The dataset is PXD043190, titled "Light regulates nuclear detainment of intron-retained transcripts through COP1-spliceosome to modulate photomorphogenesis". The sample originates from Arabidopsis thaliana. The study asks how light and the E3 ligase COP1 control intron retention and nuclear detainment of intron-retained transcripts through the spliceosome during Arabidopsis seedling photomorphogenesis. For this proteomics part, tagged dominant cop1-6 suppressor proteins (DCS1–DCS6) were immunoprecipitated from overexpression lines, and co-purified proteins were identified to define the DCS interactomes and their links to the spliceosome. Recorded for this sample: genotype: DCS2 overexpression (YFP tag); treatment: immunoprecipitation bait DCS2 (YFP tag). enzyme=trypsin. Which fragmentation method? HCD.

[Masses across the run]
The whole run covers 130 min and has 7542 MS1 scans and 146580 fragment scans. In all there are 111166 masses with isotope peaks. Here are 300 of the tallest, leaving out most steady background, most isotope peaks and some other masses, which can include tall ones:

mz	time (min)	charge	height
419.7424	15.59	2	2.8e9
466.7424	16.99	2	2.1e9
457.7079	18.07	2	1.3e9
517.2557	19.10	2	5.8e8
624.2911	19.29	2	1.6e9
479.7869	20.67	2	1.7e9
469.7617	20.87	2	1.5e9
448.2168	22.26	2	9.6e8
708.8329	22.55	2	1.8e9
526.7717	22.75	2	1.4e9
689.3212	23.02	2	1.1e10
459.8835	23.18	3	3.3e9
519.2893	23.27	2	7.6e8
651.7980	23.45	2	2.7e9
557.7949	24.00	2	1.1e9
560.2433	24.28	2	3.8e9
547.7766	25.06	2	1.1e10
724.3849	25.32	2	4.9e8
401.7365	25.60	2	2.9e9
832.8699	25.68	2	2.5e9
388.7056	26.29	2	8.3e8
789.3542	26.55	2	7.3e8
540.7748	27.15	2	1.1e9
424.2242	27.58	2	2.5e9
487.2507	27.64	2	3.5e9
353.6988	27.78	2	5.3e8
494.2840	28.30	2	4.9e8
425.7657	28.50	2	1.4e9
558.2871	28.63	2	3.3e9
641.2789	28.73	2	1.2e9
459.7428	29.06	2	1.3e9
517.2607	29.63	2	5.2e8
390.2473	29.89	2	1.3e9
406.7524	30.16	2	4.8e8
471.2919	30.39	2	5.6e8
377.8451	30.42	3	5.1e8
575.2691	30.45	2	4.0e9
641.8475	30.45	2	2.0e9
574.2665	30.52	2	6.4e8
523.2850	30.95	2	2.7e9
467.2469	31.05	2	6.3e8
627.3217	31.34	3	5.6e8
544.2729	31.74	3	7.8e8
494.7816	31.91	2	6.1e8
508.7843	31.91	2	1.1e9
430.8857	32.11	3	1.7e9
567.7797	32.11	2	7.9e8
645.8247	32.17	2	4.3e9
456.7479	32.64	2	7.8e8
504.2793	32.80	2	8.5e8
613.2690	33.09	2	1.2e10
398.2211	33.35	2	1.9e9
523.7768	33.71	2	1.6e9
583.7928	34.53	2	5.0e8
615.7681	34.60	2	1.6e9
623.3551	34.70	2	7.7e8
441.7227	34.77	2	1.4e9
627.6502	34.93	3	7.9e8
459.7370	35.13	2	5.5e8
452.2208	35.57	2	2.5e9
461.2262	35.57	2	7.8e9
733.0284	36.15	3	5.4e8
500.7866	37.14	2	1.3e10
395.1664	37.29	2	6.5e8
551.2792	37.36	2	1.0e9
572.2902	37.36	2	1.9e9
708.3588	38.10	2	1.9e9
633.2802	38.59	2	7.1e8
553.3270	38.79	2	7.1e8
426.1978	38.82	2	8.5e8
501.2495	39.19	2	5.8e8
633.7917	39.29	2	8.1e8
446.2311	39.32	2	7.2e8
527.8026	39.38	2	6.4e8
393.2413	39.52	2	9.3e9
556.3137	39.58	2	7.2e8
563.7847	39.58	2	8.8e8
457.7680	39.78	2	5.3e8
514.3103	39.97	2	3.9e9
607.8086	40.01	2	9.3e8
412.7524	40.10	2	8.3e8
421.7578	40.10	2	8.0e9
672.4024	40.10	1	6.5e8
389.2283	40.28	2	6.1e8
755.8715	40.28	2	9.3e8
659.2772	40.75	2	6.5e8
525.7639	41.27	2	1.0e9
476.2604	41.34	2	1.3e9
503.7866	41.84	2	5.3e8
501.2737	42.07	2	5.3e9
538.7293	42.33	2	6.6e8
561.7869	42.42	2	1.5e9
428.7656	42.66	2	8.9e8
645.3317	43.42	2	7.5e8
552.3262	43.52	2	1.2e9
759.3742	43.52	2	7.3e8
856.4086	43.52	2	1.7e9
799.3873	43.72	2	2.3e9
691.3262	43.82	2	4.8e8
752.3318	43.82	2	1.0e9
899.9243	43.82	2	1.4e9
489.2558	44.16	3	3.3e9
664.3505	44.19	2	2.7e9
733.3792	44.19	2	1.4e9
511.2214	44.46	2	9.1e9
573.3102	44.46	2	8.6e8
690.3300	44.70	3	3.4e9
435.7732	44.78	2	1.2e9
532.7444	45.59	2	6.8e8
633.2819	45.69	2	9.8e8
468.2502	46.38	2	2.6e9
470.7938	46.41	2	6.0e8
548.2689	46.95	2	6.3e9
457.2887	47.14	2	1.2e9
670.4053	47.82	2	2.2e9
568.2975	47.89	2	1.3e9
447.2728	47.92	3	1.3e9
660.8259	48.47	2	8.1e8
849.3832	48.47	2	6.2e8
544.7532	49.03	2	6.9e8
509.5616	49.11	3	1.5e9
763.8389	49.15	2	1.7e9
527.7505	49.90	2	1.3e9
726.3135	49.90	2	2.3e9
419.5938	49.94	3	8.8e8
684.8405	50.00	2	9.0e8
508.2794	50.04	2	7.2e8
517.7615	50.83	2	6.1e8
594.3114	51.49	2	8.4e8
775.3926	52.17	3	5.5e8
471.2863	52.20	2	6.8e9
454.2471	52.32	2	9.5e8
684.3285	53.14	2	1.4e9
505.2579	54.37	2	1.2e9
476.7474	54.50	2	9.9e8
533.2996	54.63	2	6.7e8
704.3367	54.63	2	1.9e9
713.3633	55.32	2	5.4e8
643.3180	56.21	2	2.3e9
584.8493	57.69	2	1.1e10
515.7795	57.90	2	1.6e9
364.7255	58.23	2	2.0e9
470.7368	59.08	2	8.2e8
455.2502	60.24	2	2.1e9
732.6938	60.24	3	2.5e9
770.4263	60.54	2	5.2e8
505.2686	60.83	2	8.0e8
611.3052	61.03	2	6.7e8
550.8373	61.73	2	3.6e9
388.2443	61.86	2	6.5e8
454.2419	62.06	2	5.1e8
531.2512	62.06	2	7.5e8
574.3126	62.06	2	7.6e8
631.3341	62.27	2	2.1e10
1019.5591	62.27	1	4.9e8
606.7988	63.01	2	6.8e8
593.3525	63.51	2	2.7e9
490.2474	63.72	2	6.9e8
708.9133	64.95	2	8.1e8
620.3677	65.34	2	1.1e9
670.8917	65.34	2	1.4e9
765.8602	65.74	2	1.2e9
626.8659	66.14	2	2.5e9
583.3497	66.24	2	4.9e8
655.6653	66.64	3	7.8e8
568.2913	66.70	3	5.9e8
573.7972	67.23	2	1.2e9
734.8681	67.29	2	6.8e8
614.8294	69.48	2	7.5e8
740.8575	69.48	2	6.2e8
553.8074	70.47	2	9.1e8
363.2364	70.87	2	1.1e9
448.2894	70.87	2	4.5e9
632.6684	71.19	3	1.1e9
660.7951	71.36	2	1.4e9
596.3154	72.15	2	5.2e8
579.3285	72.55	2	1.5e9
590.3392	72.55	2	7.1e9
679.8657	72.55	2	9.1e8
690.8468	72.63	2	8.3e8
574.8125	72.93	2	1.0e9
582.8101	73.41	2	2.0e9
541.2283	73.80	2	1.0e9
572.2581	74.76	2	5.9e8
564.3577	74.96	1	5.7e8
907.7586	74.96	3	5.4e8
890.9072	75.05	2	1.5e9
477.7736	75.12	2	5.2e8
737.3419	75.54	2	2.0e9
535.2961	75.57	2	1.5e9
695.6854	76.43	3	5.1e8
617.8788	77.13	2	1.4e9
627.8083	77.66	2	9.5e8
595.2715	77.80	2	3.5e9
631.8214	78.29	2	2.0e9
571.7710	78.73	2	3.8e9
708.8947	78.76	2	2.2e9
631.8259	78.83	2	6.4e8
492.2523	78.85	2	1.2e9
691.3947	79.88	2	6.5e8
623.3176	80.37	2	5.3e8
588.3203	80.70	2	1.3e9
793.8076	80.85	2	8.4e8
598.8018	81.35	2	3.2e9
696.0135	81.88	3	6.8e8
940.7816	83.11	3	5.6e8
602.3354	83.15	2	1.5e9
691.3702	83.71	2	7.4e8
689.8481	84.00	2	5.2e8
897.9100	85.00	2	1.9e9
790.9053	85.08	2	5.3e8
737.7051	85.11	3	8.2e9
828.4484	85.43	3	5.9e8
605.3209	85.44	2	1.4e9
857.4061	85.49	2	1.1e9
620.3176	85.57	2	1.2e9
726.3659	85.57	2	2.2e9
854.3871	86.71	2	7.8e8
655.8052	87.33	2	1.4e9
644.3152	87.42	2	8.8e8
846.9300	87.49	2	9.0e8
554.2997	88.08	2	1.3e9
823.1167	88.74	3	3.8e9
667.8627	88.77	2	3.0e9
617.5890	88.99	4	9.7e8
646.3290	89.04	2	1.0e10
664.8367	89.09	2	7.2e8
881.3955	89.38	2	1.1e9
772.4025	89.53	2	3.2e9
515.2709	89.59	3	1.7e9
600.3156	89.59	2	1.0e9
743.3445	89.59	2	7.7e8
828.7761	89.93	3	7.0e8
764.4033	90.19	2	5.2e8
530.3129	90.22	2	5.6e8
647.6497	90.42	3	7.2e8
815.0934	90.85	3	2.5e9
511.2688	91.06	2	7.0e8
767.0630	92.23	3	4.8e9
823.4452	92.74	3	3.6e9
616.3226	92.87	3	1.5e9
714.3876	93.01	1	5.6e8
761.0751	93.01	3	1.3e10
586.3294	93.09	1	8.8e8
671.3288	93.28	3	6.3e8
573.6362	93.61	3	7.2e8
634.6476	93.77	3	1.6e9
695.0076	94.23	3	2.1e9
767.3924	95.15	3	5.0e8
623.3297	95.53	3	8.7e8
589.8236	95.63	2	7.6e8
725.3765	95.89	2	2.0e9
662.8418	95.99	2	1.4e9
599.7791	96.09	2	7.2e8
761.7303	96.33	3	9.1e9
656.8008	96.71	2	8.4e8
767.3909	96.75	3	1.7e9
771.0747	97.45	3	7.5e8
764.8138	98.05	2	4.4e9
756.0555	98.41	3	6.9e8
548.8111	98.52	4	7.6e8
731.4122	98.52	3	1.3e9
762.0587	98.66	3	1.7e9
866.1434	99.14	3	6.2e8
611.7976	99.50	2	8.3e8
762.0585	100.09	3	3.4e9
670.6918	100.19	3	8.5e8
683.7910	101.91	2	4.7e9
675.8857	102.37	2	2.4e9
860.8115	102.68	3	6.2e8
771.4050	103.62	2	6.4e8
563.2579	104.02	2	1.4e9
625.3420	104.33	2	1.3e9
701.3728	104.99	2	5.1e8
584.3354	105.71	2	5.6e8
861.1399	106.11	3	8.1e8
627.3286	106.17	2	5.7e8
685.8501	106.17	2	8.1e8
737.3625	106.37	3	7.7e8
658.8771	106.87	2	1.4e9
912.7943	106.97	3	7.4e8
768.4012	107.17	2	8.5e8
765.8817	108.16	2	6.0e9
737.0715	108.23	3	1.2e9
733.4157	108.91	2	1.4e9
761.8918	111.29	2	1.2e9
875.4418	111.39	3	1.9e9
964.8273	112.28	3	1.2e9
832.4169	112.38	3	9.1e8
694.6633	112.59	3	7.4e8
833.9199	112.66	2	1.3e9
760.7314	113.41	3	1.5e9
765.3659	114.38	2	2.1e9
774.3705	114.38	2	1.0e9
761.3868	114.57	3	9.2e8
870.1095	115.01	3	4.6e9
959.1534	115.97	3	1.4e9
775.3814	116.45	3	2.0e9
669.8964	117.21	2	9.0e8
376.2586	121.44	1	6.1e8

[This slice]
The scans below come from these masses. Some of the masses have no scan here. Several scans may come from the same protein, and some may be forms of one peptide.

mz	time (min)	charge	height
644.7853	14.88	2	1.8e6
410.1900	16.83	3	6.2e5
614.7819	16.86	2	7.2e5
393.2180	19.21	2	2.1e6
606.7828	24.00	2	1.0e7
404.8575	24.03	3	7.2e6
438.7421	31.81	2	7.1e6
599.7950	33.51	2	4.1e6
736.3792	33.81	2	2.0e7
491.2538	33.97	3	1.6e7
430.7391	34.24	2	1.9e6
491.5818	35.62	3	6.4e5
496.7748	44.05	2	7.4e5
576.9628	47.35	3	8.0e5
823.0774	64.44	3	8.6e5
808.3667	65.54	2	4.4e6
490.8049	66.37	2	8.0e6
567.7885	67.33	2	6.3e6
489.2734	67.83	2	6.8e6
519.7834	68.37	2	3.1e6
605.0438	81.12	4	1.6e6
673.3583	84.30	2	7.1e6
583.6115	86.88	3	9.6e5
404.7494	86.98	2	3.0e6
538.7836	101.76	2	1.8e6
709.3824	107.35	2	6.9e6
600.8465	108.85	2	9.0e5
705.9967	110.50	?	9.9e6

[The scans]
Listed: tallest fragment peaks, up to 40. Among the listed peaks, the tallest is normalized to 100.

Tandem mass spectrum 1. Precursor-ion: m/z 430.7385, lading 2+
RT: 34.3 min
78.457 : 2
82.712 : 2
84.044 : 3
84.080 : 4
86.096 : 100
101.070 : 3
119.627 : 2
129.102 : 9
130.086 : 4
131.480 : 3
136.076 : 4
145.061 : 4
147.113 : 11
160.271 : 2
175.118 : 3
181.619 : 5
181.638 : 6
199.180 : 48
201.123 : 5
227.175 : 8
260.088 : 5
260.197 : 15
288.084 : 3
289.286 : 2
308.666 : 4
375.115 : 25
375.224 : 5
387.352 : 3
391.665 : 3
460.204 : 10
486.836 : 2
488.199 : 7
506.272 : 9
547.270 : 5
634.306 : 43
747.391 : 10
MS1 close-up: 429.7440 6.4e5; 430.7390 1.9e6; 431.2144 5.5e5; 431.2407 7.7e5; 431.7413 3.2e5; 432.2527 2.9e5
Interpretation: LLSGDDIK - high, 99%
Peak identities: {"84.08": "imm K-NH3", "86.10": "imm L/I", "129.10": "y_1-H2O+", "130.09": "y_1-NH3+", "145.06": "internal SG", "147.11": "y_1+", "199.18": "a_2+", "201.12": "internal LS", "227.18": "b_2+", "260.09": "internal SGD", "260.20": "y_2+", "288.08": "internal GDD", "375.12": "internal SGDD", "375.22": "y_3+", "547.27": "y_5+", "634.31": "y_6+", "747.39": "y_7+"}

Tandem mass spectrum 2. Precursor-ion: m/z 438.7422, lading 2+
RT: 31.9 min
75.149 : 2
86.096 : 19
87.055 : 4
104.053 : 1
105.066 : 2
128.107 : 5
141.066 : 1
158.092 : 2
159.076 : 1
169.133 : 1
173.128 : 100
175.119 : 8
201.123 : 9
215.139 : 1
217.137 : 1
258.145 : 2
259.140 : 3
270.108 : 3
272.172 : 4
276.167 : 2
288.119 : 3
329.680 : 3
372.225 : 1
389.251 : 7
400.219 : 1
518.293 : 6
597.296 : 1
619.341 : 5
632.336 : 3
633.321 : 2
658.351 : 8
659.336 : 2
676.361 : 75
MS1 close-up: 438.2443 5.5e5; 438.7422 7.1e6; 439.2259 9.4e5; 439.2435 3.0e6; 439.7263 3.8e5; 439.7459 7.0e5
Interpretation: SIGTELTR - high, 99%
Peak identities: {"86.10": "imm L/I", "141.07": "internal GT-H2O", "158.09": "y_1-NH3+", "159.08": "internal GT", "173.13": "a_2+", "175.12": "y_1+", "201.12": "b_2+", "215.14": "internal LT", "258.15": "b_3+", "259.14": "y_2-NH3+", "270.11": "internal GTE-H2O", "276.17": "y_2+", "288.12": "internal GTE", "329.68": "y_6-H2O++", "372.23": "y_3-NH3+", "389.25": "y_3+", "518.29": "y_4+", "619.34": "y_5+", "658.35": "y_6-H2O+", "659.34": "y_6-NH3+", "676.36": "y_6+"}

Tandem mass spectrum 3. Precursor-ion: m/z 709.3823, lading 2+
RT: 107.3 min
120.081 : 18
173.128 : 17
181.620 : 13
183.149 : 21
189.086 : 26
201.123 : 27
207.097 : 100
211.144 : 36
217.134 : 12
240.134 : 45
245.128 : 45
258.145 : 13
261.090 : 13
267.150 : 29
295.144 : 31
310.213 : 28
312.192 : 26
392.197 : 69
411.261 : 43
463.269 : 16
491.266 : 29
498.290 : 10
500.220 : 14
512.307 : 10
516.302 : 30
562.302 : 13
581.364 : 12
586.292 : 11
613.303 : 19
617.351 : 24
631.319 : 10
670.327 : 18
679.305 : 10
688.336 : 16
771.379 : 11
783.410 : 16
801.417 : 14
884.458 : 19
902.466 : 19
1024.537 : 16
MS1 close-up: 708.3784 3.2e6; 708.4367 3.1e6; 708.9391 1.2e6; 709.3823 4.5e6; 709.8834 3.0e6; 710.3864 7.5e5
Interpretation: GTVMELGITPIVTS - fairly high, 90%
Peak identities: {"173.13": "internal TV-CO", "183.15": "internal PI-CO", "189.09": "y_2-H2O+", "201.12": "internal TV", "207.10": "y_2+", "211.14": "internal PI", "240.13": "b_3-H2O+", "258.15": "b_3+", "261.09": "internal ME", "310.21": "internal PIV", "312.19": "internal ITP", "411.26": "internal TPIV", "498.29": "y_5-H2O+", "500.22": "b_5-H2O+", "516.30": "y_5+", "613.30": "b_6-H2O+", "617.35": "y_6+", "670.33": "b_7-H2O+", "688.34": "b_7+", "783.41": "b_8-H2O+", "801.42": "b_8+", "884.46": "b_9-H2O+", "902.47": "b_9+"}

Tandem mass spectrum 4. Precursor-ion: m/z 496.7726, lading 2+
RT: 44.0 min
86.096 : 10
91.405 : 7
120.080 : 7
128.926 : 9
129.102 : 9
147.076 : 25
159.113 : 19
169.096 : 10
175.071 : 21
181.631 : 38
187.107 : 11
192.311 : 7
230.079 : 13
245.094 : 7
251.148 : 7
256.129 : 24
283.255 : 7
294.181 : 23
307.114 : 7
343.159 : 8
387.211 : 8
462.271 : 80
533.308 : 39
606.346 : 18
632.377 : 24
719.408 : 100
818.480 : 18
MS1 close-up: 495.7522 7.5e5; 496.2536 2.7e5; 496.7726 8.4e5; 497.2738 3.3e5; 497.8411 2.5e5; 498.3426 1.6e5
Interpretation: SSVSVAPAFK - high, 99%
Peak identities: {"120.08": "imm F", "129.10": "y_1-H2O+", "147.08": "a_2+", "159.11": "internal SV-CO", "169.10": "internal AP", "175.07": "b_2+", "187.11": "internal SV", "256.13": "b_3-H2O+", "294.18": "y_2+", "343.16": "b_4-H2O+", "462.27": "y_4+", "533.31": "y_5+", "632.38": "y_6+", "719.41": "y_7+", "818.48": "y_8+"}

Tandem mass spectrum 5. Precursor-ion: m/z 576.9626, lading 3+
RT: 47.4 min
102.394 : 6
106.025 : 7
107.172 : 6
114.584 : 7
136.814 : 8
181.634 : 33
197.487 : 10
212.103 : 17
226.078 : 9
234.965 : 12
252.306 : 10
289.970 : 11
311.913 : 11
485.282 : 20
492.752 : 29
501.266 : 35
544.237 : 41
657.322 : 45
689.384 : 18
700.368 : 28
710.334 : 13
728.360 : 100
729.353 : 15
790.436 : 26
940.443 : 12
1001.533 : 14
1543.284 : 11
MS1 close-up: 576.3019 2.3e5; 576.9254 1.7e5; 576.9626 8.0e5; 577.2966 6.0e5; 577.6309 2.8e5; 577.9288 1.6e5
Interpretation: EREEIAPNTLENVSK - fairly high, 90%
Peak identities: {"212.10": "internal PN", "492.75": "y_9-NH3++", "501.27": "y_9++", "544.24": "b_4+", "657.32": "b_5+", "689.38": "y_6+", "700.37": "a_6+", "728.36": "b_6+", "790.44": "y_7+", "1001.53": "y_9+"}

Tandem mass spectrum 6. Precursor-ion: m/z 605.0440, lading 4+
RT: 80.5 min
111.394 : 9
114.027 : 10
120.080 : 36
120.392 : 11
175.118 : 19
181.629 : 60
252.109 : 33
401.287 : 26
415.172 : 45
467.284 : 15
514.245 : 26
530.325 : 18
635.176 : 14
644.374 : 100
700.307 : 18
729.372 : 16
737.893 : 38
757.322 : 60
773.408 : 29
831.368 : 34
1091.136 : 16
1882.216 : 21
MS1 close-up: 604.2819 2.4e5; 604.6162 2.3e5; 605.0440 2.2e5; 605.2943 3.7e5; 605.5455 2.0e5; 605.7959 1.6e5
Interpretation: NHYVEGGDAGNRENFINELIR - high, 99%
Peak identities: {"120.08": "imm F", "175.12": "y_1+", "252.11": "b_2+", "401.29": "y_3+", "415.17": "b_3+", "514.25": "b_4+", "530.33": "y_4+", "644.37": "y_5+", "700.31": "b_6+", "729.37": "y_12-NH3++", "737.89": "y_12++", "757.32": "b_7+", "773.41": "y_13++"}

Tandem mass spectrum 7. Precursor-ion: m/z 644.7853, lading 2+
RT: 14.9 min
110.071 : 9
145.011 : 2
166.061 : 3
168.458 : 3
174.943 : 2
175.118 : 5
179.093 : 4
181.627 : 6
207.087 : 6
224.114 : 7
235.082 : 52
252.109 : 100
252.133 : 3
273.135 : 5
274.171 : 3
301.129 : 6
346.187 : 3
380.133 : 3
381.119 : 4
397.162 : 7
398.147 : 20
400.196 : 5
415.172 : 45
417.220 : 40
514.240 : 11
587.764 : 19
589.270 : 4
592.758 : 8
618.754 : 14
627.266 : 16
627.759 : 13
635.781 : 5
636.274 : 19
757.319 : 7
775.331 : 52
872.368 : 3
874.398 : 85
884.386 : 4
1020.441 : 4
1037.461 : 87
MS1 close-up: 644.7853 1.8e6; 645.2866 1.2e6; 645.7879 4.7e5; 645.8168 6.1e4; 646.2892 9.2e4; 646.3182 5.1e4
Relative to scan 6, this peptide measures about 1128.59 Da lighter. Shared peaks include that scan's b_2+, b_3+, b_4+, b_7+ and y_1+.
Interpretation: NHYVEGGDAGNR - high, 99%
Peak identities: {"110.07": "imm H", "175.12": "y_1+", "224.11": "a_2+", "235.08": "b_2-NH3+", "252.11": "b_2+", "273.14": "internal HY-CO", "301.13": "internal HY", "397.16": "b_3-H2O+", "398.15": "b_3-NH3+", "400.20": "y_4-NH3+", "415.17": "b_3+", "417.22": "y_4+", "514.24": "b_4+", "587.76": "y_11++", "589.27": "y_6+", "635.78": "prec-H2O++", "636.27": "prec-NH3++", "757.32": "b_7+", "775.33": "y_8+", "874.40": "y_9+", "1020.44": "y_10-NH3+", "1037.46": "y_10+"}

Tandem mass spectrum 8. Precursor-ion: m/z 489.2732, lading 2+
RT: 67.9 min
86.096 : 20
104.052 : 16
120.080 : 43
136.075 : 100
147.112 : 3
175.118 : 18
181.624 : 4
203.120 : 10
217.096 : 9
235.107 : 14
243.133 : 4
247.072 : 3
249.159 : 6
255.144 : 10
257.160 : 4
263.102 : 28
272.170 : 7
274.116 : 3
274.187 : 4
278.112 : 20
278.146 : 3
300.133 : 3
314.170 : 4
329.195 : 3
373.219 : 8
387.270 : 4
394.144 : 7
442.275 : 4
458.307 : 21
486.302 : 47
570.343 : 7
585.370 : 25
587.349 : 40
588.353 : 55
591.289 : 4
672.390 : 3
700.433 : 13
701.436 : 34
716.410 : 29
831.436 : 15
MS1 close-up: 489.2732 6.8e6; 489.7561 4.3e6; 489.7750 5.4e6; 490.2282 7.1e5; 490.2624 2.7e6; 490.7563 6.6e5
Interpretation: GGYLEAIVR - high, 99%
Peak identities: {"86.10": "imm L/I", "136.08": "imm Y", "175.12": "y_1+", "257.16": "y_2-NH3+", "274.19": "y_2+", "278.11": "b_3+", "314.17": "internal LEA", "387.27": "y_3+", "458.31": "y_4+", "587.35": "y_5+", "700.43": "y_6+"}

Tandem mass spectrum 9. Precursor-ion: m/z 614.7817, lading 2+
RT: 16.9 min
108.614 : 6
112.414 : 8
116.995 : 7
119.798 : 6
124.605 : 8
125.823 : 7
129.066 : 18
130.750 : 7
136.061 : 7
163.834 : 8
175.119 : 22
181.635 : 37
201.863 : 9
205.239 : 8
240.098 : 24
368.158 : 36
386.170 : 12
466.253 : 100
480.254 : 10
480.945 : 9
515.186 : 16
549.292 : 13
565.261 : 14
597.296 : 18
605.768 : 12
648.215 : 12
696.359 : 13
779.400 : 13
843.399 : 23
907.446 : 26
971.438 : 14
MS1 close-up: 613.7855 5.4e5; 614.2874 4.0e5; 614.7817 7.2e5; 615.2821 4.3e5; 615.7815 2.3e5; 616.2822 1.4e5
Interpretation: EQQM(ox)VMPGHR - high, 99%
Peak identities: {"175.12": "y_1+", "240.10": "b_2-H2O+", "368.16": "b_3-H2O+", "386.17": "b_3+", "466.25": "y_4+", "515.19": "b_4-H2O+", "597.30": "y_5+", "605.77": "prec-H2O++", "696.36": "y_6+", "779.40": "y_7-CH4SO+", "843.40": "y_7+", "971.44": "y_8+"}

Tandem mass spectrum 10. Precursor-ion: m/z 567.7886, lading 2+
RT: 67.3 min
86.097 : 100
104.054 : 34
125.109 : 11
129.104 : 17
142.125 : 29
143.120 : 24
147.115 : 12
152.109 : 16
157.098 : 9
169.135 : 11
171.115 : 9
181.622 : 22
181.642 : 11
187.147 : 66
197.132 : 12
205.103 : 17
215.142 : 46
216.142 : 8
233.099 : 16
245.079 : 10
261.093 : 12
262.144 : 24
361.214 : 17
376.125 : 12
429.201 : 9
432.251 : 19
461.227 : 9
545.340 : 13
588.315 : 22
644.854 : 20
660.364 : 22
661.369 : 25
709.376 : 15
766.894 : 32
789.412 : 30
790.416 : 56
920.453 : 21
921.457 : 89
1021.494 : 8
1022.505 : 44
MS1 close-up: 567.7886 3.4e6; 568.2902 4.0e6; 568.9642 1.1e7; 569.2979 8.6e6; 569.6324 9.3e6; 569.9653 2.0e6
Interpretation: LTMEDLAVDK - high, 99%
Peak identities: {"86.10": "imm L/I", "104.05": "imm M", "129.10": "y_1-H2O+", "143.12": "internal AV-CO", "147.12": "y_1+", "171.12": "internal AV", "187.15": "a_2+", "197.13": "b_2-H2O+", "205.10": "internal TM-CO", "215.14": "b_2+", "233.10": "internal TM", "245.08": "internal ED", "261.09": "internal ME", "262.14": "y_2+", "361.21": "y_3+", "376.13": "internal MED", "429.20": "internal EDLA", "432.25": "y_4+", "545.34": "y_5+", "660.36": "y_6+", "789.41": "y_7+", "920.45": "y_8+", "1021.49": "y_9+"}

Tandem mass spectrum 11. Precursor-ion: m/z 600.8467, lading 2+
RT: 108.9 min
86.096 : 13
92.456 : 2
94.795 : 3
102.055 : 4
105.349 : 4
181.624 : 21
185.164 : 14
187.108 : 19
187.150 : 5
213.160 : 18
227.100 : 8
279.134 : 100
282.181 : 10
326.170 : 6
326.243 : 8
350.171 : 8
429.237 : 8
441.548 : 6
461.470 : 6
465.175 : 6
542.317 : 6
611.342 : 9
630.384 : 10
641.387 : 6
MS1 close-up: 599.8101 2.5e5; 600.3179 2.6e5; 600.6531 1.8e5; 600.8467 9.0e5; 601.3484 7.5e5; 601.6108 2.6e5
Interpretation: LVLVDTPLAPY - high, 99%
Peak identities: {"86.10": "imm L/I", "185.16": "a_2+", "213.16": "b_2+", "279.13": "y_2+", "282.18": "internal PLA", "326.24": "b_3+", "350.17": "y_3+", "429.24": "internal LVDT", "641.39": "b_6+"}

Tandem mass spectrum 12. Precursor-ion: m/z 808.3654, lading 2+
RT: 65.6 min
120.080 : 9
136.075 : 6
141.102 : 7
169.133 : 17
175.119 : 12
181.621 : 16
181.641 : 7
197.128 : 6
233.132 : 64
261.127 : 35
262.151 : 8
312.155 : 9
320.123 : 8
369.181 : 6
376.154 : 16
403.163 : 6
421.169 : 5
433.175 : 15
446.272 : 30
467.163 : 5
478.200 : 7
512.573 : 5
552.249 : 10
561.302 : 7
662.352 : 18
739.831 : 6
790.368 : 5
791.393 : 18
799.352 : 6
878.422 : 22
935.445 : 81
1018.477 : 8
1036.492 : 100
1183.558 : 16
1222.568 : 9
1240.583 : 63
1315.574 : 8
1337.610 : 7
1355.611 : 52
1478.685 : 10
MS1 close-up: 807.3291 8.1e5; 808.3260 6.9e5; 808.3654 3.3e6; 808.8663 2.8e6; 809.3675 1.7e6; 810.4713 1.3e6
Interpretation: M(ox)LDGFTGSETDALSR - high, 99%
Peak identities: {"120.08": "imm F", "175.12": "y_1+", "197.13": "b_2-CH4SO+", "233.13": "a_2+", "261.13": "b_2+", "262.15": "y_2+", "312.16": "b_3-CH4SO+", "320.12": "internal DGF", "369.18": "b_4-CH4SO+", "376.15": "b_3+", "421.17": "internal DGFT", "433.18": "b_4+", "446.27": "y_4+", "561.30": "y_5+", "662.35": "y_6+", "791.39": "y_7+", "799.35": "prec-H2O++", "878.42": "y_8+", "935.45": "y_9+", "1018.48": "y_10-H2O+", "1036.49": "y_10+", "1183.56": "y_11+", "1222.57": "y_12-H2O+", "1240.58": "y_12+", "1337.61": "y_13-H2O+", "1355.61": "y_13+"}

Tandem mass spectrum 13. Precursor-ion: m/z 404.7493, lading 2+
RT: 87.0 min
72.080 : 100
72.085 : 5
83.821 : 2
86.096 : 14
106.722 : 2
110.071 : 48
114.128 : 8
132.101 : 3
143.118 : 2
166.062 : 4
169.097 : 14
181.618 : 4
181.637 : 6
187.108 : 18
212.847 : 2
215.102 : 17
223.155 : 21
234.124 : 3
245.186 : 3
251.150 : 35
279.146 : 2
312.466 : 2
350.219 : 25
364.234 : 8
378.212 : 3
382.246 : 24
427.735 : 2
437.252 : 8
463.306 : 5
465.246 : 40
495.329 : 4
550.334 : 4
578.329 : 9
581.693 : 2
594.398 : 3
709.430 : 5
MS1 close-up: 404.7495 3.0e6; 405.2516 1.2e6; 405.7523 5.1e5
Interpretation: VDVIHIL - high, 99%
Peak identities: {"72.08": "imm V", "86.10": "imm L/I", "110.07": "imm H", "132.10": "y_1+", "187.11": "a_2+", "215.10": "b_2+", "223.16": "internal IH-CO", "245.19": "y_2+", "251.15": "internal IH", "350.22": "internal VIH", "364.23": "y_3-H2O+", "382.25": "y_3+", "463.31": "internal VIHI", "465.25": "internal DVIH", "495.33": "y_4+", "594.40": "y_5+", "709.43": "y_6+"}

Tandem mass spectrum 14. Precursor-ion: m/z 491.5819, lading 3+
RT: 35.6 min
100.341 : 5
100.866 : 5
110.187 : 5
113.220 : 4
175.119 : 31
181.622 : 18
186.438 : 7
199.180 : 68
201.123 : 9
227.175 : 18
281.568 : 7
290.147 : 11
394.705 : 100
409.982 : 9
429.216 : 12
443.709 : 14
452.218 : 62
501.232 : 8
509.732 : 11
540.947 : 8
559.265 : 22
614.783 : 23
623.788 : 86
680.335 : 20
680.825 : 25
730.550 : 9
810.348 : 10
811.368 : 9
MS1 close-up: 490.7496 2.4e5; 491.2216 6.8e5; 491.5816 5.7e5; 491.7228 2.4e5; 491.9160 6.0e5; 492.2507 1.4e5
Interpretation: IIEVDN(deam)NVREDR - fairly high, 95%
Peak identities: {"175.12": "y_1+", "199.18": "a_2+", "227.18": "b_2+", "290.15": "y_2+", "394.71": "y_6++", "443.71": "y_7-NH3++", "452.22": "y_7++", "509.73": "y_8++", "559.27": "y_9++", "614.78": "y_10-H2O++", "623.79": "y_10++", "680.34": "y_11++"}

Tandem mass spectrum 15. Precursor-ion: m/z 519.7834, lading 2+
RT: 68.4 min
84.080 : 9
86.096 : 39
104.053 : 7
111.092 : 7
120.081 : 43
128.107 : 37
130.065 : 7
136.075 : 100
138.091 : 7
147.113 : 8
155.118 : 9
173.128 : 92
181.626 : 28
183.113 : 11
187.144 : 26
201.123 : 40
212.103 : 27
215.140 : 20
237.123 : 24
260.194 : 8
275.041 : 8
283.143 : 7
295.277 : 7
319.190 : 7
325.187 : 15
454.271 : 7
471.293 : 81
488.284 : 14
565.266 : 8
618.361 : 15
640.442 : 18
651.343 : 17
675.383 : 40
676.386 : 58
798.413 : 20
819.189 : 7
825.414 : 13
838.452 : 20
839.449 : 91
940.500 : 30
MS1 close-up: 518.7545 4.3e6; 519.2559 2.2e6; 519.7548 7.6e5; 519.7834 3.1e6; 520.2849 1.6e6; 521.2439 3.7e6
Interpretation: VTYGFPNLK - high, 99%
Peak identities: {"84.08": "imm K-NH3", "86.10": "imm L/I", "120.08": "imm F", "136.08": "imm Y", "147.11": "y_1+", "173.13": "a_2+", "183.11": "b_2-H2O+", "201.12": "b_2+", "212.10": "internal PN", "260.19": "y_2+", "325.19": "internal PNL", "471.29": "y_4+", "618.36": "y_5+", "675.38": "y_6+", "838.45": "y_7+"}

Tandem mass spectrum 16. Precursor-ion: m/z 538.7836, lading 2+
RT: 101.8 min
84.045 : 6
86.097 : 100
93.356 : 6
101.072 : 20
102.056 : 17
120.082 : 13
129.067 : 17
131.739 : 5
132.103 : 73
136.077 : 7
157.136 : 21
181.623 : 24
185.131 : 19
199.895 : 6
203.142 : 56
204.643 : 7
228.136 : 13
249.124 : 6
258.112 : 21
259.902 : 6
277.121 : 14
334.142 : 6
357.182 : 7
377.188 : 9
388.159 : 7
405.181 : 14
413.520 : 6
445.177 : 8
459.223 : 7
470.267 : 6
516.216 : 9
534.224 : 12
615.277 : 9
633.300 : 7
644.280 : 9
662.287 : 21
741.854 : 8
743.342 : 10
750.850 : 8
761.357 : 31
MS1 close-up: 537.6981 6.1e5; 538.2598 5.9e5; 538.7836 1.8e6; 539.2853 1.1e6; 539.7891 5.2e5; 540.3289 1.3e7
Interpretation: GAEFEGAVIAL - high, 99%
Peak identities: {"84.05": "imm E-H2O", "86.10": "imm L/I", "101.07": "a_2+", "102.06": "imm E", "120.08": "imm F", "129.07": "b_2+", "132.10": "y_1+", "185.13": "y_2-H2O+", "203.14": "y_2+", "228.14": "internal GAV", "258.11": "b_3+", "277.12": "internal EF", "334.14": "internal FEG", "357.18": "internal EGAV", "377.19": "a_4+", "405.18": "b_4+", "516.22": "b_5-H2O+", "534.22": "b_5+", "644.28": "b_7-H2O+", "662.29": "b_7+", "743.34": "b_8-H2O+", "761.36": "b_8+"}

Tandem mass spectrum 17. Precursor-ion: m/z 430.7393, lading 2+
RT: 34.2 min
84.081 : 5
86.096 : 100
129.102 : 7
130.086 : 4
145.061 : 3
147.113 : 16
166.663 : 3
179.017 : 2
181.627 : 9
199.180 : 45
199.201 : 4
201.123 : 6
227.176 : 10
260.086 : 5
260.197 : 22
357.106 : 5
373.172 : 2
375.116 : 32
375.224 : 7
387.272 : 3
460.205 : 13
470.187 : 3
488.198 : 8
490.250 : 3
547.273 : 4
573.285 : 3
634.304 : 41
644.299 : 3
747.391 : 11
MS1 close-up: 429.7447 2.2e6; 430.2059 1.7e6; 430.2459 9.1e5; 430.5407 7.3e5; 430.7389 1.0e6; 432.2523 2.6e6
Same precursor as scan 1 and at about the same time. Recurring here: that scan's b_2+, y_1+, y_2+, y_3+, y_5+, y_6+ and y_7+.
Interpretation: LLSGDDIK - high, 99%
Peak identities: {"84.08": "imm K-NH3", "86.10": "imm L/I", "129.10": "y_1-H2O+", "130.09": "y_1-NH3+", "145.06": "internal SG", "147.11": "y_1+", "199.18": "a_2+", "201.12": "internal LS", "227.18": "b_2+", "260.09": "internal SGD", "260.20": "y_2+", "373.17": "internal LSGD", "375.12": "internal SGDD", "375.22": "y_3+", "490.25": "y_4+", "547.27": "y_5+", "634.30": "y_6+", "747.39": "y_7+"}

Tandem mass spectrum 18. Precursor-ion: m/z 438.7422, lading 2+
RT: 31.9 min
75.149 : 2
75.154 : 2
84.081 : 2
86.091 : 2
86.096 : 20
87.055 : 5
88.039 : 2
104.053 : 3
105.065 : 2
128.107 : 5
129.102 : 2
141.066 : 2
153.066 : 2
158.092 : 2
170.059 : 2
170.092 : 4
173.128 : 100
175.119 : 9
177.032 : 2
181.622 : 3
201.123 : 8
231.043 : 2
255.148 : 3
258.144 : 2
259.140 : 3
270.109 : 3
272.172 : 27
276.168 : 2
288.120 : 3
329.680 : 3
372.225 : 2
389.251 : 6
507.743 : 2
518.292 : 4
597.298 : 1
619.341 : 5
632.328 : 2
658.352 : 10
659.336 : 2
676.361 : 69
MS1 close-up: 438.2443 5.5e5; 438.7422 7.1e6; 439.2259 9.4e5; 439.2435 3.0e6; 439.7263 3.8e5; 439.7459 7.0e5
Same precursor as scan 2 and at about the same time. The peaks in common include that scan's b_2+, b_3+, y_1+, y_2+, y_3+, y_4+, y_5+ and y_6+.
Interpretation: SIGTELTR - high, 99%
Peak identities: {"86.10": "imm L/I", "158.09": "y_1-NH3+", "173.13": "a_2+", "175.12": "y_1+", "201.12": "b_2+", "258.14": "b_3+", "259.14": "y_2-NH3+", "270.11": "internal GTE-H2O", "276.17": "y_2+", "288.12": "internal GTE", "329.68": "y_6-H2O++", "372.23": "y_3-NH3+", "389.25": "y_3+", "518.29": "y_4+", "619.34": "y_5+", "658.35": "y_6-H2O+", "659.34": "y_6-NH3+", "676.36": "y_6+"}

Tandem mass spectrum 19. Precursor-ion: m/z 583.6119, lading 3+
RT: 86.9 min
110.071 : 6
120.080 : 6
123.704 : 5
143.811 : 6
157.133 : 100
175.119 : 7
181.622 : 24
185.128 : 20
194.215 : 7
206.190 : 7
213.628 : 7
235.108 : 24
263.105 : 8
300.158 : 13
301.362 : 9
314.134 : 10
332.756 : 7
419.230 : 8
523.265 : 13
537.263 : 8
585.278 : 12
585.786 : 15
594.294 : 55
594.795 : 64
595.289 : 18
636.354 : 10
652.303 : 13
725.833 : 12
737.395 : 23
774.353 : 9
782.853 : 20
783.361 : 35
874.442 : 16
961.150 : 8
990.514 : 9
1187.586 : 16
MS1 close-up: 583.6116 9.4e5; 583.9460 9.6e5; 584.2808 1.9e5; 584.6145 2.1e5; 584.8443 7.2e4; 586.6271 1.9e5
Interpretation: AIDFDPTDHTLFSNR - high, 99%
Peak identities: {"110.07": "imm H", "120.08": "imm F", "157.13": "a_2+", "175.12": "y_1+", "185.13": "b_2+", "235.11": "internal FS", "300.16": "b_3+", "314.13": "internal DPT", "523.27": "y_4+", "537.26": "y_9-NH3++", "585.28": "y_10-H2O++", "585.79": "y_10-NH3++", "594.29": "y_10++", "594.80": "y_10++ 13C", "636.35": "y_5+", "737.40": "y_6+", "774.35": "y_13-NH3++", "782.85": "y_13++", "783.36": "y_13++ 13C", "874.44": "y_7+", "1187.59": "y_10+"}

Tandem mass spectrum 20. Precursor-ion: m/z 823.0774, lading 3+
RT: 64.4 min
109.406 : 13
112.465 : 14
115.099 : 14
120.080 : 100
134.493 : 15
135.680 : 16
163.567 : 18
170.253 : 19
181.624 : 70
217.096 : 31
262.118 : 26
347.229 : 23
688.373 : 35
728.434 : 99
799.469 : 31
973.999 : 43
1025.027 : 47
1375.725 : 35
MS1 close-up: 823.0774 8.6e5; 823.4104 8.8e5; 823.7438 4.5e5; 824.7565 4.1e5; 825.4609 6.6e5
Interpretation: FNGTTGTENVAPEHNVAPGNISLK - fairly high, 90%
Peak identities: {"120.08": "imm F", "262.12": "b_2+", "347.23": "y_3+", "688.37": "y_13++", "728.43": "y_7+", "799.47": "y_8+", "974.00": "y_19++", "1375.73": "y_13+"}

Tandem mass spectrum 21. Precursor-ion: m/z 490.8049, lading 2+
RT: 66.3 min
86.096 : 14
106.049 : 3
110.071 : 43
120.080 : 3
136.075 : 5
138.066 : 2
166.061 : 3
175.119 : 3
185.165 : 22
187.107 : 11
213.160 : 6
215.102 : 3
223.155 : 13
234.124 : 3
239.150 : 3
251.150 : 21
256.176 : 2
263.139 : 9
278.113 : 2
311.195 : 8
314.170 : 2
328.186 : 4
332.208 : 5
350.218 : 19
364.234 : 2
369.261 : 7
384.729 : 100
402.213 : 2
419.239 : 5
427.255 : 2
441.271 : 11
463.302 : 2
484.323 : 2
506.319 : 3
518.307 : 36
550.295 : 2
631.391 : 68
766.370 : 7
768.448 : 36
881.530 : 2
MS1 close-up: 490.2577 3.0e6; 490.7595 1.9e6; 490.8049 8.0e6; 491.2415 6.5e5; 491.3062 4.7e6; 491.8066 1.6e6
Interpretation: VLHLVRPF - fairly high, 85%; alternatively VIHLVRPF - very low, 15%
The I/L forms fit the peaks equally well.
Peak identities under the best match: {"86.10": "imm L/I", "110.07": "imm H", "120.08": "imm F", "185.17": "a_2+", "213.16": "b_2+", "223.16": "internal LH-CO", "251.15": "internal LH", "256.18": "internal VR", "263.14": "y_2+", "332.21": "b_3-H2O+", "350.22": "b_3+", "364.23": "internal LHL", "369.26": "internal LVR", "384.73": "y_6++", "402.21": "y_3-NH3+", "419.24": "y_3+", "441.27": "y_7++", "463.30": "b_4+", "506.32": "internal HLVR", "518.31": "y_4+", "631.39": "y_5+", "768.45": "y_6+", "881.53": "y_7+"}

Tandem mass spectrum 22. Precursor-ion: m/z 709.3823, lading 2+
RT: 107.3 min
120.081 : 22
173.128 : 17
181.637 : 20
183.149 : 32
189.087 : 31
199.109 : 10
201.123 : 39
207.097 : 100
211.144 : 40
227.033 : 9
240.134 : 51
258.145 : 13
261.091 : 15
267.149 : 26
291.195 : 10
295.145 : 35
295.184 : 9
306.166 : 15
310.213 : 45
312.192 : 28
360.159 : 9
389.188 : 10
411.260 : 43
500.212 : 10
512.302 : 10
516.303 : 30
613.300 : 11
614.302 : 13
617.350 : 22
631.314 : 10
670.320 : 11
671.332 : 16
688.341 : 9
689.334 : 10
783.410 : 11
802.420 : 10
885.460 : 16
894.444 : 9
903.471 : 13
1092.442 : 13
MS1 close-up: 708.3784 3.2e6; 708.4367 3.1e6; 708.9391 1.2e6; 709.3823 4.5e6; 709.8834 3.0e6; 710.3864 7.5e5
The same precursor as scan 3 and at about the same time. The peaks in common include scan 3's b_3+, b_7+, y_2+, y_5+ and y_6+.
Interpretation: GTVMELGITPIVTS - high, 99%
Peak identities: {"189.09": "y_2-H2O+", "207.10": "y_2+", "240.13": "b_3-H2O+", "258.15": "b_3+", "306.17": "y_3+", "310.21": "internal PIV", "312.19": "internal ITP", "360.16": "internal VME", "389.19": "b_4+", "411.26": "internal TPIV", "500.21": "b_5-H2O+", "516.30": "y_5+", "613.30": "b_6-H2O+", "617.35": "y_6+", "631.31": "b_6+", "670.32": "b_7-H2O+", "688.34": "b_7+", "783.41": "b_8-H2O+"}

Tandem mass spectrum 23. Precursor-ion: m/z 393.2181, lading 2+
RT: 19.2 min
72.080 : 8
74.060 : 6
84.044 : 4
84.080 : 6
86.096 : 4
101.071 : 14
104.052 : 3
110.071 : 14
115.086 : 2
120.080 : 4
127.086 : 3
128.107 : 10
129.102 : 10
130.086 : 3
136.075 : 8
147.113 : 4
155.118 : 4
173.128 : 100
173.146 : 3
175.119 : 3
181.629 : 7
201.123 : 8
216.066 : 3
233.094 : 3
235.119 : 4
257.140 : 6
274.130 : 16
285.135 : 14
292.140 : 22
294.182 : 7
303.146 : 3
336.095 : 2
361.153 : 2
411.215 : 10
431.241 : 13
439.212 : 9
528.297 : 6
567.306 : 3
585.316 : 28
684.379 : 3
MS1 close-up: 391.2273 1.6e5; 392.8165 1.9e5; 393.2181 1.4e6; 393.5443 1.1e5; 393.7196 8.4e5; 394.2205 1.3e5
Interpretation: TVGPHFK - high, 99%
Peak identities: {"72.08": "imm V", "74.06": "a_1+", "84.08": "imm K-NH3", "110.07": "imm H", "120.08": "imm F", "129.10": "y_1-H2O+", "130.09": "y_1-NH3+", "147.11": "y_1+", "173.13": "a_2+", "201.12": "b_2+", "235.12": "internal PH", "257.14": "internal HF-CO", "285.14": "internal HF", "292.14": "internal GPH", "294.18": "y_2+", "431.24": "y_3+", "439.21": "internal GPHF", "528.30": "y_4+", "585.32": "y_5+", "684.38": "y_6+"}

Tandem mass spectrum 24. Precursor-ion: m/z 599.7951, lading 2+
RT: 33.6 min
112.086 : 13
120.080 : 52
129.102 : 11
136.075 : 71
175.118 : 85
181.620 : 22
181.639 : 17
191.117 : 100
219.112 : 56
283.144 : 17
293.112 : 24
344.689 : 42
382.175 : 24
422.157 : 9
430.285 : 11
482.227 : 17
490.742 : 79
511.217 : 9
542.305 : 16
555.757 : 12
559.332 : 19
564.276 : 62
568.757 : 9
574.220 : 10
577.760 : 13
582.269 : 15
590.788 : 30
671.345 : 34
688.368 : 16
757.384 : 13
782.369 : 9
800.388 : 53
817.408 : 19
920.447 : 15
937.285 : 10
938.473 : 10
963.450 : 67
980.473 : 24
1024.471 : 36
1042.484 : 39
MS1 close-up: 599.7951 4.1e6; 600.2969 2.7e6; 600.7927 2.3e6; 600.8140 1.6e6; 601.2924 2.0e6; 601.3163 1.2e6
Interpretation: AFYEEEVRR - high, 99%
Peak identities: {"112.09": "imm R-NH3", "120.08": "imm F", "136.08": "imm Y", "175.12": "y_1+", "191.12": "a_2+", "219.11": "b_2+", "293.11": "internal YE", "344.69": "y_5++", "382.18": "b_3+", "422.16": "internal YEE", "430.29": "y_3+", "482.23": "y_7-NH3++", "490.74": "y_7++", "511.22": "b_4+", "542.31": "y_4-NH3+", "555.76": "y_8-NH3++", "559.33": "y_4+", "564.28": "y_8++", "590.79": "prec-H2O++", "671.35": "y_5-NH3+", "688.37": "y_5+", "800.39": "y_6-NH3+", "817.41": "y_6+", "963.45": "y_7-NH3+", "980.47": "y_7+", "1024.47": "b_8+"}

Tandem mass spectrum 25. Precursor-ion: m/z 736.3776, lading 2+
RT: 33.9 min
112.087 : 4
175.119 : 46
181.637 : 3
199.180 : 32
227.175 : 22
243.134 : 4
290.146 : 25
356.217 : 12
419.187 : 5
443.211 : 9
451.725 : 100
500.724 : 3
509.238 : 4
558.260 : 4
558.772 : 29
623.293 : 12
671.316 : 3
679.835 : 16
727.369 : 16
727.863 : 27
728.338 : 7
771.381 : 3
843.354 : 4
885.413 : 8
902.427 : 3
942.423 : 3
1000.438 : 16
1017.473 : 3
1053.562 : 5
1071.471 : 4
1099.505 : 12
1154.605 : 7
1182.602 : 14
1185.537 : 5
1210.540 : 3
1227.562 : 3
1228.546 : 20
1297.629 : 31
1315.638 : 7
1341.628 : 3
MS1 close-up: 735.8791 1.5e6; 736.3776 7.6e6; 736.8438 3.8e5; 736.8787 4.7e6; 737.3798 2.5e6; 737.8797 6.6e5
Compared with scan 14, this peptide measures about 0.98 Da lighter. The peaks in common include that scan's b_2+, y_1+ and y_2+. Moved by the same mass, divided by the ion's charge: that scan's y_7++ to 451.73, y_8++ to 509.24, y_9++ to 558.77, y_10++ to 623.29, y_11++ to 679.84.
Interpretation: IIEVDNNVREDR - high, 99%
Peak identities: {"112.09": "imm R-NH3", "175.12": "y_1+", "199.18": "a_2+", "227.18": "b_2+", "243.13": "internal IE", "290.15": "y_2+", "356.22": "b_3+", "419.19": "y_3+", "443.21": "y_7-NH3++", "451.73": "y_7++", "500.72": "y_8-NH3++", "509.24": "y_8++", "558.26": "y_4-NH3+", "558.77": "y_9++", "623.29": "y_10++", "671.32": "y_11-NH3++", "679.84": "y_11++", "727.37": "prec-H2O++", "727.86": "prec-NH3++", "885.41": "y_7-NH3+", "1000.44": "y_8-NH3+", "1017.47": "y_8+", "1053.56": "b_9+", "1099.51": "y_9-NH3+", "1182.60": "b_10+", "1227.56": "y_10-H2O+", "1228.55": "y_10-NH3+", "1297.63": "b_11+", "1341.63": "y_11-NH3+"}

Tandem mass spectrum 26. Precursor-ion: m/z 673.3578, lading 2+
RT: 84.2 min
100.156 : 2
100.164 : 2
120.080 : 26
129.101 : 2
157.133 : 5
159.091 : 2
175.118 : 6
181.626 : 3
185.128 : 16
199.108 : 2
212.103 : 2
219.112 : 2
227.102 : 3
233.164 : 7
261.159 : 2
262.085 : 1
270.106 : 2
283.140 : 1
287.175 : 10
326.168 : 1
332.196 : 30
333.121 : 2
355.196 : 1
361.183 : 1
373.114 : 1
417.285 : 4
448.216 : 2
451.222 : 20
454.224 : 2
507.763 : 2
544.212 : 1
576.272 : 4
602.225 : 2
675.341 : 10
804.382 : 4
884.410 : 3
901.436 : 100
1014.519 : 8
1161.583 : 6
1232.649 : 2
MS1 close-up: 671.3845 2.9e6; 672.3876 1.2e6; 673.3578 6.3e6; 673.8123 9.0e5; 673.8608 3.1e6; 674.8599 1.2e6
Interpretation: LAFLPEVQSADR - high, 99%
Peak identities: {"120.08": "imm F", "157.13": "a_2+", "175.12": "y_1+", "185.13": "b_2+", "199.11": "internal PE-CO", "219.11": "internal AF", "227.10": "internal PE", "233.16": "internal FL-CO", "261.16": "internal FL", "326.17": "internal PEV", "332.20": "b_3+", "361.18": "y_3+", "448.22": "y_4+", "451.22": "y_8++", "507.76": "y_9++", "576.27": "y_5+", "675.34": "y_6+", "804.38": "y_7+", "884.41": "y_8-NH3+", "901.44": "y_8+", "1014.52": "y_9+", "1161.58": "y_10+"}

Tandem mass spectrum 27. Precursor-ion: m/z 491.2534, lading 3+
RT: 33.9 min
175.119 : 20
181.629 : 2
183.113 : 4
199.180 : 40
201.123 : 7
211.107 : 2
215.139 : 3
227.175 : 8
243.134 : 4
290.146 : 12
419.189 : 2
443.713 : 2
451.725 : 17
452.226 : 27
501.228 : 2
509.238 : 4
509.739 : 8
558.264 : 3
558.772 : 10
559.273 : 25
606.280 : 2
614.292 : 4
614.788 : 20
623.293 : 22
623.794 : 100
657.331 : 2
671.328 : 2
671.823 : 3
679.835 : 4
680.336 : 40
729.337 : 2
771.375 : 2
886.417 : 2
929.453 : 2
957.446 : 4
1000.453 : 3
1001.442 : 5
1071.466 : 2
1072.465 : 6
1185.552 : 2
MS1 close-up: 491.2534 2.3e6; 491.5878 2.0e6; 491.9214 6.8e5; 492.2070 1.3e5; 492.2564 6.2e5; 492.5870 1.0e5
The same neutral mass as scan 25, at another charge and at about the same time. Recurring here: that scan's y_1+, y_2+, y_3+, y_7++, y_8++, y_9++, y_10++ and y_11++.
Interpretation: IIEVDNNVREDR - high, 99%
Peak identities: {"175.12": "y_1+", "199.18": "a_2+", "215.14": "internal IE-CO", "227.18": "b_2+", "243.13": "internal IE", "290.15": "y_2+", "419.19": "y_3+", "451.73": "y_7++", "509.24": "y_8++", "558.26": "y_4-NH3+", "558.77": "y_9++", "614.29": "y_10-H2O++", "623.29": "y_10++", "657.33": "y_5-NH3+", "671.33": "y_11-NH3++", "679.84": "y_11++", "771.38": "y_6-NH3+"}

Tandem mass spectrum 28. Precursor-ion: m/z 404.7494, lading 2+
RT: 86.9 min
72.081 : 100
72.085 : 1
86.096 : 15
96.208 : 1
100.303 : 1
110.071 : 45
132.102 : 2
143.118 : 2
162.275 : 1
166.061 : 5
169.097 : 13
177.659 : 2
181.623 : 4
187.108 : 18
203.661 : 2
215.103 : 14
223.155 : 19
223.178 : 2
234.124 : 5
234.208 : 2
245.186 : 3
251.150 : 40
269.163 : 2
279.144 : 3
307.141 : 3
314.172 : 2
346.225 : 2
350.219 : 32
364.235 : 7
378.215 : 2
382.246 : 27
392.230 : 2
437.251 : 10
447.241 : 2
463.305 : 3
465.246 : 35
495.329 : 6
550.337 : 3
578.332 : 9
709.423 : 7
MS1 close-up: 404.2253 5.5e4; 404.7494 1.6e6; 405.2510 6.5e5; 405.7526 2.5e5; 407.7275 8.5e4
Same precursor as scan 13 and at about the same time. Shared peaks include scan 13's b_2+, y_1+, y_2+, y_3+, y_4+ and y_6+.
Interpretation: VDVIHIL - high, 99%
Peak identities: {"72.08": "imm V", "86.10": "imm L/I", "110.07": "imm H", "132.10": "y_1+", "187.11": "a_2+", "215.10": "b_2+", "223.16": "internal IH-CO", "245.19": "y_2+", "251.15": "internal IH", "314.17": "b_3+", "350.22": "internal VIH", "364.24": "y_3-H2O+", "382.25": "y_3+", "463.31": "internal VIHI", "465.25": "internal DVIH", "495.33": "y_4+", "709.42": "y_6+"}

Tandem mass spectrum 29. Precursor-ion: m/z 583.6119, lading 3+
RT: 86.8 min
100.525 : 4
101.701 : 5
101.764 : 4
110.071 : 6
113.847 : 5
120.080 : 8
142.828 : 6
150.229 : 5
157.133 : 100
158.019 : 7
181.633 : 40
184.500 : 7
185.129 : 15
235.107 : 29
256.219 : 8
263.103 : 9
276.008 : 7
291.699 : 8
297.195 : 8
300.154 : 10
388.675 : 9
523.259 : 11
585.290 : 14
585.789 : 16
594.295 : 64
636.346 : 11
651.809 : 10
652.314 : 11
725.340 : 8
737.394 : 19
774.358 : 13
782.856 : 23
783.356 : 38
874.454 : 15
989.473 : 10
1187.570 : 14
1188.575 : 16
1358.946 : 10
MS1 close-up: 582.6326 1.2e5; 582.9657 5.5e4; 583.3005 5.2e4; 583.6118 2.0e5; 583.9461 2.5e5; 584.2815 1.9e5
The same precursor as scan 19 and at about the same time. Recurring here: scan 19's b_3+, y_4+, y_5+, y_6+, y_7+, y_10+, y_10++ and y_13++.
Interpretation: AIDFDPTDHTLFSNR - high, 99%
Peak identities: {"110.07": "imm H", "120.08": "imm F", "157.13": "a_2+", "185.13": "b_2+", "235.11": "internal FS", "263.10": "internal DF", "300.15": "b_3+", "523.26": "y_4+", "585.29": "y_10-H2O++", "585.79": "y_10-NH3++", "594.30": "y_10++", "636.35": "y_5+", "651.81": "y_11++", "652.31": "y_11++ 13C", "725.34": "y_12++", "737.39": "y_6+", "782.86": "y_13++", "783.36": "y_13++ 13C", "874.45": "y_7+", "989.47": "y_8+", "1187.57": "y_10+", "1188.58": "y_10+ 13C"}

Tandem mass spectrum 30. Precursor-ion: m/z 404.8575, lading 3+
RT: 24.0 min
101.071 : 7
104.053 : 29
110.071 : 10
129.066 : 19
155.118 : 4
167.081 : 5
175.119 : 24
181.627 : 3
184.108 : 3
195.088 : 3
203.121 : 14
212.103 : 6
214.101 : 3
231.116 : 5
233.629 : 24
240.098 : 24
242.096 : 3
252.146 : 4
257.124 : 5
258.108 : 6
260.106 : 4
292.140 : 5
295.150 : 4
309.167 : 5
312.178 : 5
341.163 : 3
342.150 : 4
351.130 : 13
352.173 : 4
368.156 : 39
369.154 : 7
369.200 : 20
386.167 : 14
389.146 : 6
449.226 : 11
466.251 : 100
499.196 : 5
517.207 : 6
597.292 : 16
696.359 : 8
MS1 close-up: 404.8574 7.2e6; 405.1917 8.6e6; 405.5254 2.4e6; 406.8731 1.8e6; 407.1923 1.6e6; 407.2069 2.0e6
Compared with scan 9, this peptide measures about 16.00 Da lighter. Recurring here: that scan's b_3+, y_1+, y_4+, y_5+ and y_6+.
Interpretation: EQQMVMPGHR - high, 99%
Peak identities: {"101.07": "imm Q", "104.05": "imm M", "110.07": "imm H", "175.12": "y_1+", "195.09": "internal GH", "203.12": "internal MV-CO", "231.12": "internal MV", "233.63": "y_4++", "240.10": "b_2-H2O+", "257.12": "internal QQ", "258.11": "b_2+", "260.11": "internal QM", "292.14": "internal PGH", "295.15": "y_2-NH3+", "312.18": "y_2+", "352.17": "y_3-NH3+", "368.16": "b_3-H2O+", "369.20": "y_3+", "386.17": "b_3+", "449.23": "y_4-NH3+", "466.25": "y_4+", "499.20": "b_4-H2O+", "517.21": "b_4+", "597.29": "y_5+", "696.36": "y_6+"}

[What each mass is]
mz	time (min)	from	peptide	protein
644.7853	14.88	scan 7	NHYVEGGDAGNR	RPL7B (or a close relative)
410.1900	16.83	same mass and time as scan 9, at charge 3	EQQM(ox)VMPGHR	Translocon Sec61/SecY plug domain-containing protein (A0A654EF34)
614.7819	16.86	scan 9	EQQM(ox)VMPGHR	Translocon Sec61/SecY plug domain-containing protein (A0A654EF34)
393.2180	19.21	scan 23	TVGPHFK	RPL7B (or a close relative)
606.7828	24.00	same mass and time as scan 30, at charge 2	EQQMVMPGHR	Translocon Sec61/SecY plug domain-containing protein (A0A654EF34)
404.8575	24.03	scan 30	EQQMVMPGHR	Translocon Sec61/SecY plug domain-containing protein (A0A654EF34)
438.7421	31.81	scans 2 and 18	SIGTELTR	VHA-d1 (or a close relative)
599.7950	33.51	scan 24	AFYEEEVRR	VHA-d1 (or a close relative)
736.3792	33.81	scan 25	IIEVDNNVREDR	Translocon Sec61/SecY plug domain-containing protein (A0A654EF34)
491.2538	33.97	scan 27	IIEVDNNVREDR	Translocon Sec61/SecY plug domain-containing protein (A0A654EF34)
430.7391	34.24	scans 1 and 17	LLSGDDIK	ARM repeat superfamily protein (F4IVJ8)
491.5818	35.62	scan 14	IIEVDN(deam)NVREDR	Translocon Sec61/SecY plug domain-containing protein (A0A654EF34)
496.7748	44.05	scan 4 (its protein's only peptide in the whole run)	SSVSVAPAFK	At1g06730/F4H5_22 (Q9ASV2) (rests on one peptide)
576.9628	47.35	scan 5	EREEIAPNTLENVSK	ARM repeat superfamily protein (F4IVJ8)
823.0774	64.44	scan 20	FNGTTGTENVAPEHNVAPGNISLK	ARM repeat superfamily protein (F4IVJ8)
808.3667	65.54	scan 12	M(ox)LDGFTGSETDALSR	ARM repeat superfamily protein (F4IVJ8)
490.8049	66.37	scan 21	VLHLVRPF	Translocon Sec61/SecY plug domain-containing protein (A0A654EF34)
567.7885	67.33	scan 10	LTMEDLAVDK	RFS5
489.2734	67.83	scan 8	GGYLEAIVR	VHA-d1 (or a close relative)
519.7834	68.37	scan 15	VTYGFPNLK	RPL7B
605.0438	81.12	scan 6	NHYVEGGDAGNRENFINELIR	RPL7B
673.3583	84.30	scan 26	LAFLPEVQSADR	Translocon Sec61/SecY plug domain-containing protein (A0A654EF34)
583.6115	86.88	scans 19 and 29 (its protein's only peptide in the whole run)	AIDFDPTDHTLFSNR	Serine/threonine-protein kinase BSK1-like TPR repeats domain-containing protein (A0A654F440) (rests on one peptide)
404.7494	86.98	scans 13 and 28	VDVIHIL	RFS5
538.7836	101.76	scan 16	GAEFEGAVIAL	Translocon Sec61/SecY plug domain-containing protein (A0A654EF34)
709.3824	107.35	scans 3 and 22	GTVMELGITPIVTS	Translocon Sec61/SecY plug domain-containing protein (A0A654EF34)
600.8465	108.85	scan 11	LVLVDTPLAPY	VHA-d1 (or a close relative)
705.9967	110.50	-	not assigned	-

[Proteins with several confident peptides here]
- Scans 1, 5, 12, 17 and 20: 4 peptides of ARM repeat superfamily protein (At2g26780, F4IVJ8). These scans cover residues 119-133, 286-309, 380-394 and 803-810 of its 1826 residues.
- Scans 2, 8, 11, 18 and 24: 4 peptides of V-type proton ATPase subunit d1 (VHA-d1, Q9LJI5). These scans cover residues 13-21, 153-163, 227-234 and 292-300 of its 351 residues. Each could also come from a close relative.
- Scans 3, 9, 14, 16, 21, 22, 25, 26, 27 and 30: 6 peptides of Translocon Sec61/SecY plug domain-containing protein (AN1_LOCUS2975, A0A654EF34). These scans cover residues 7-26, 76-89, 101-112, 209-219 and 397-406 of its 475 residues.
- Scans 6, 7, 15 and 23: 4 peptides of Large ribosomal subunit protein uL30y (RPL7B, P60040). These scans cover residues 134-142, 190-196 and 219-239 of its 242 residues. 2 of the peptides could also come from a close relative.
- Scans 10, 13 and 28: 2 peptides of Probable galactinol--sucrose galactosyltransferase 5 (RFS5, Q9FND9). These scans cover residues 368-377 and 412-418 of its 783 residues.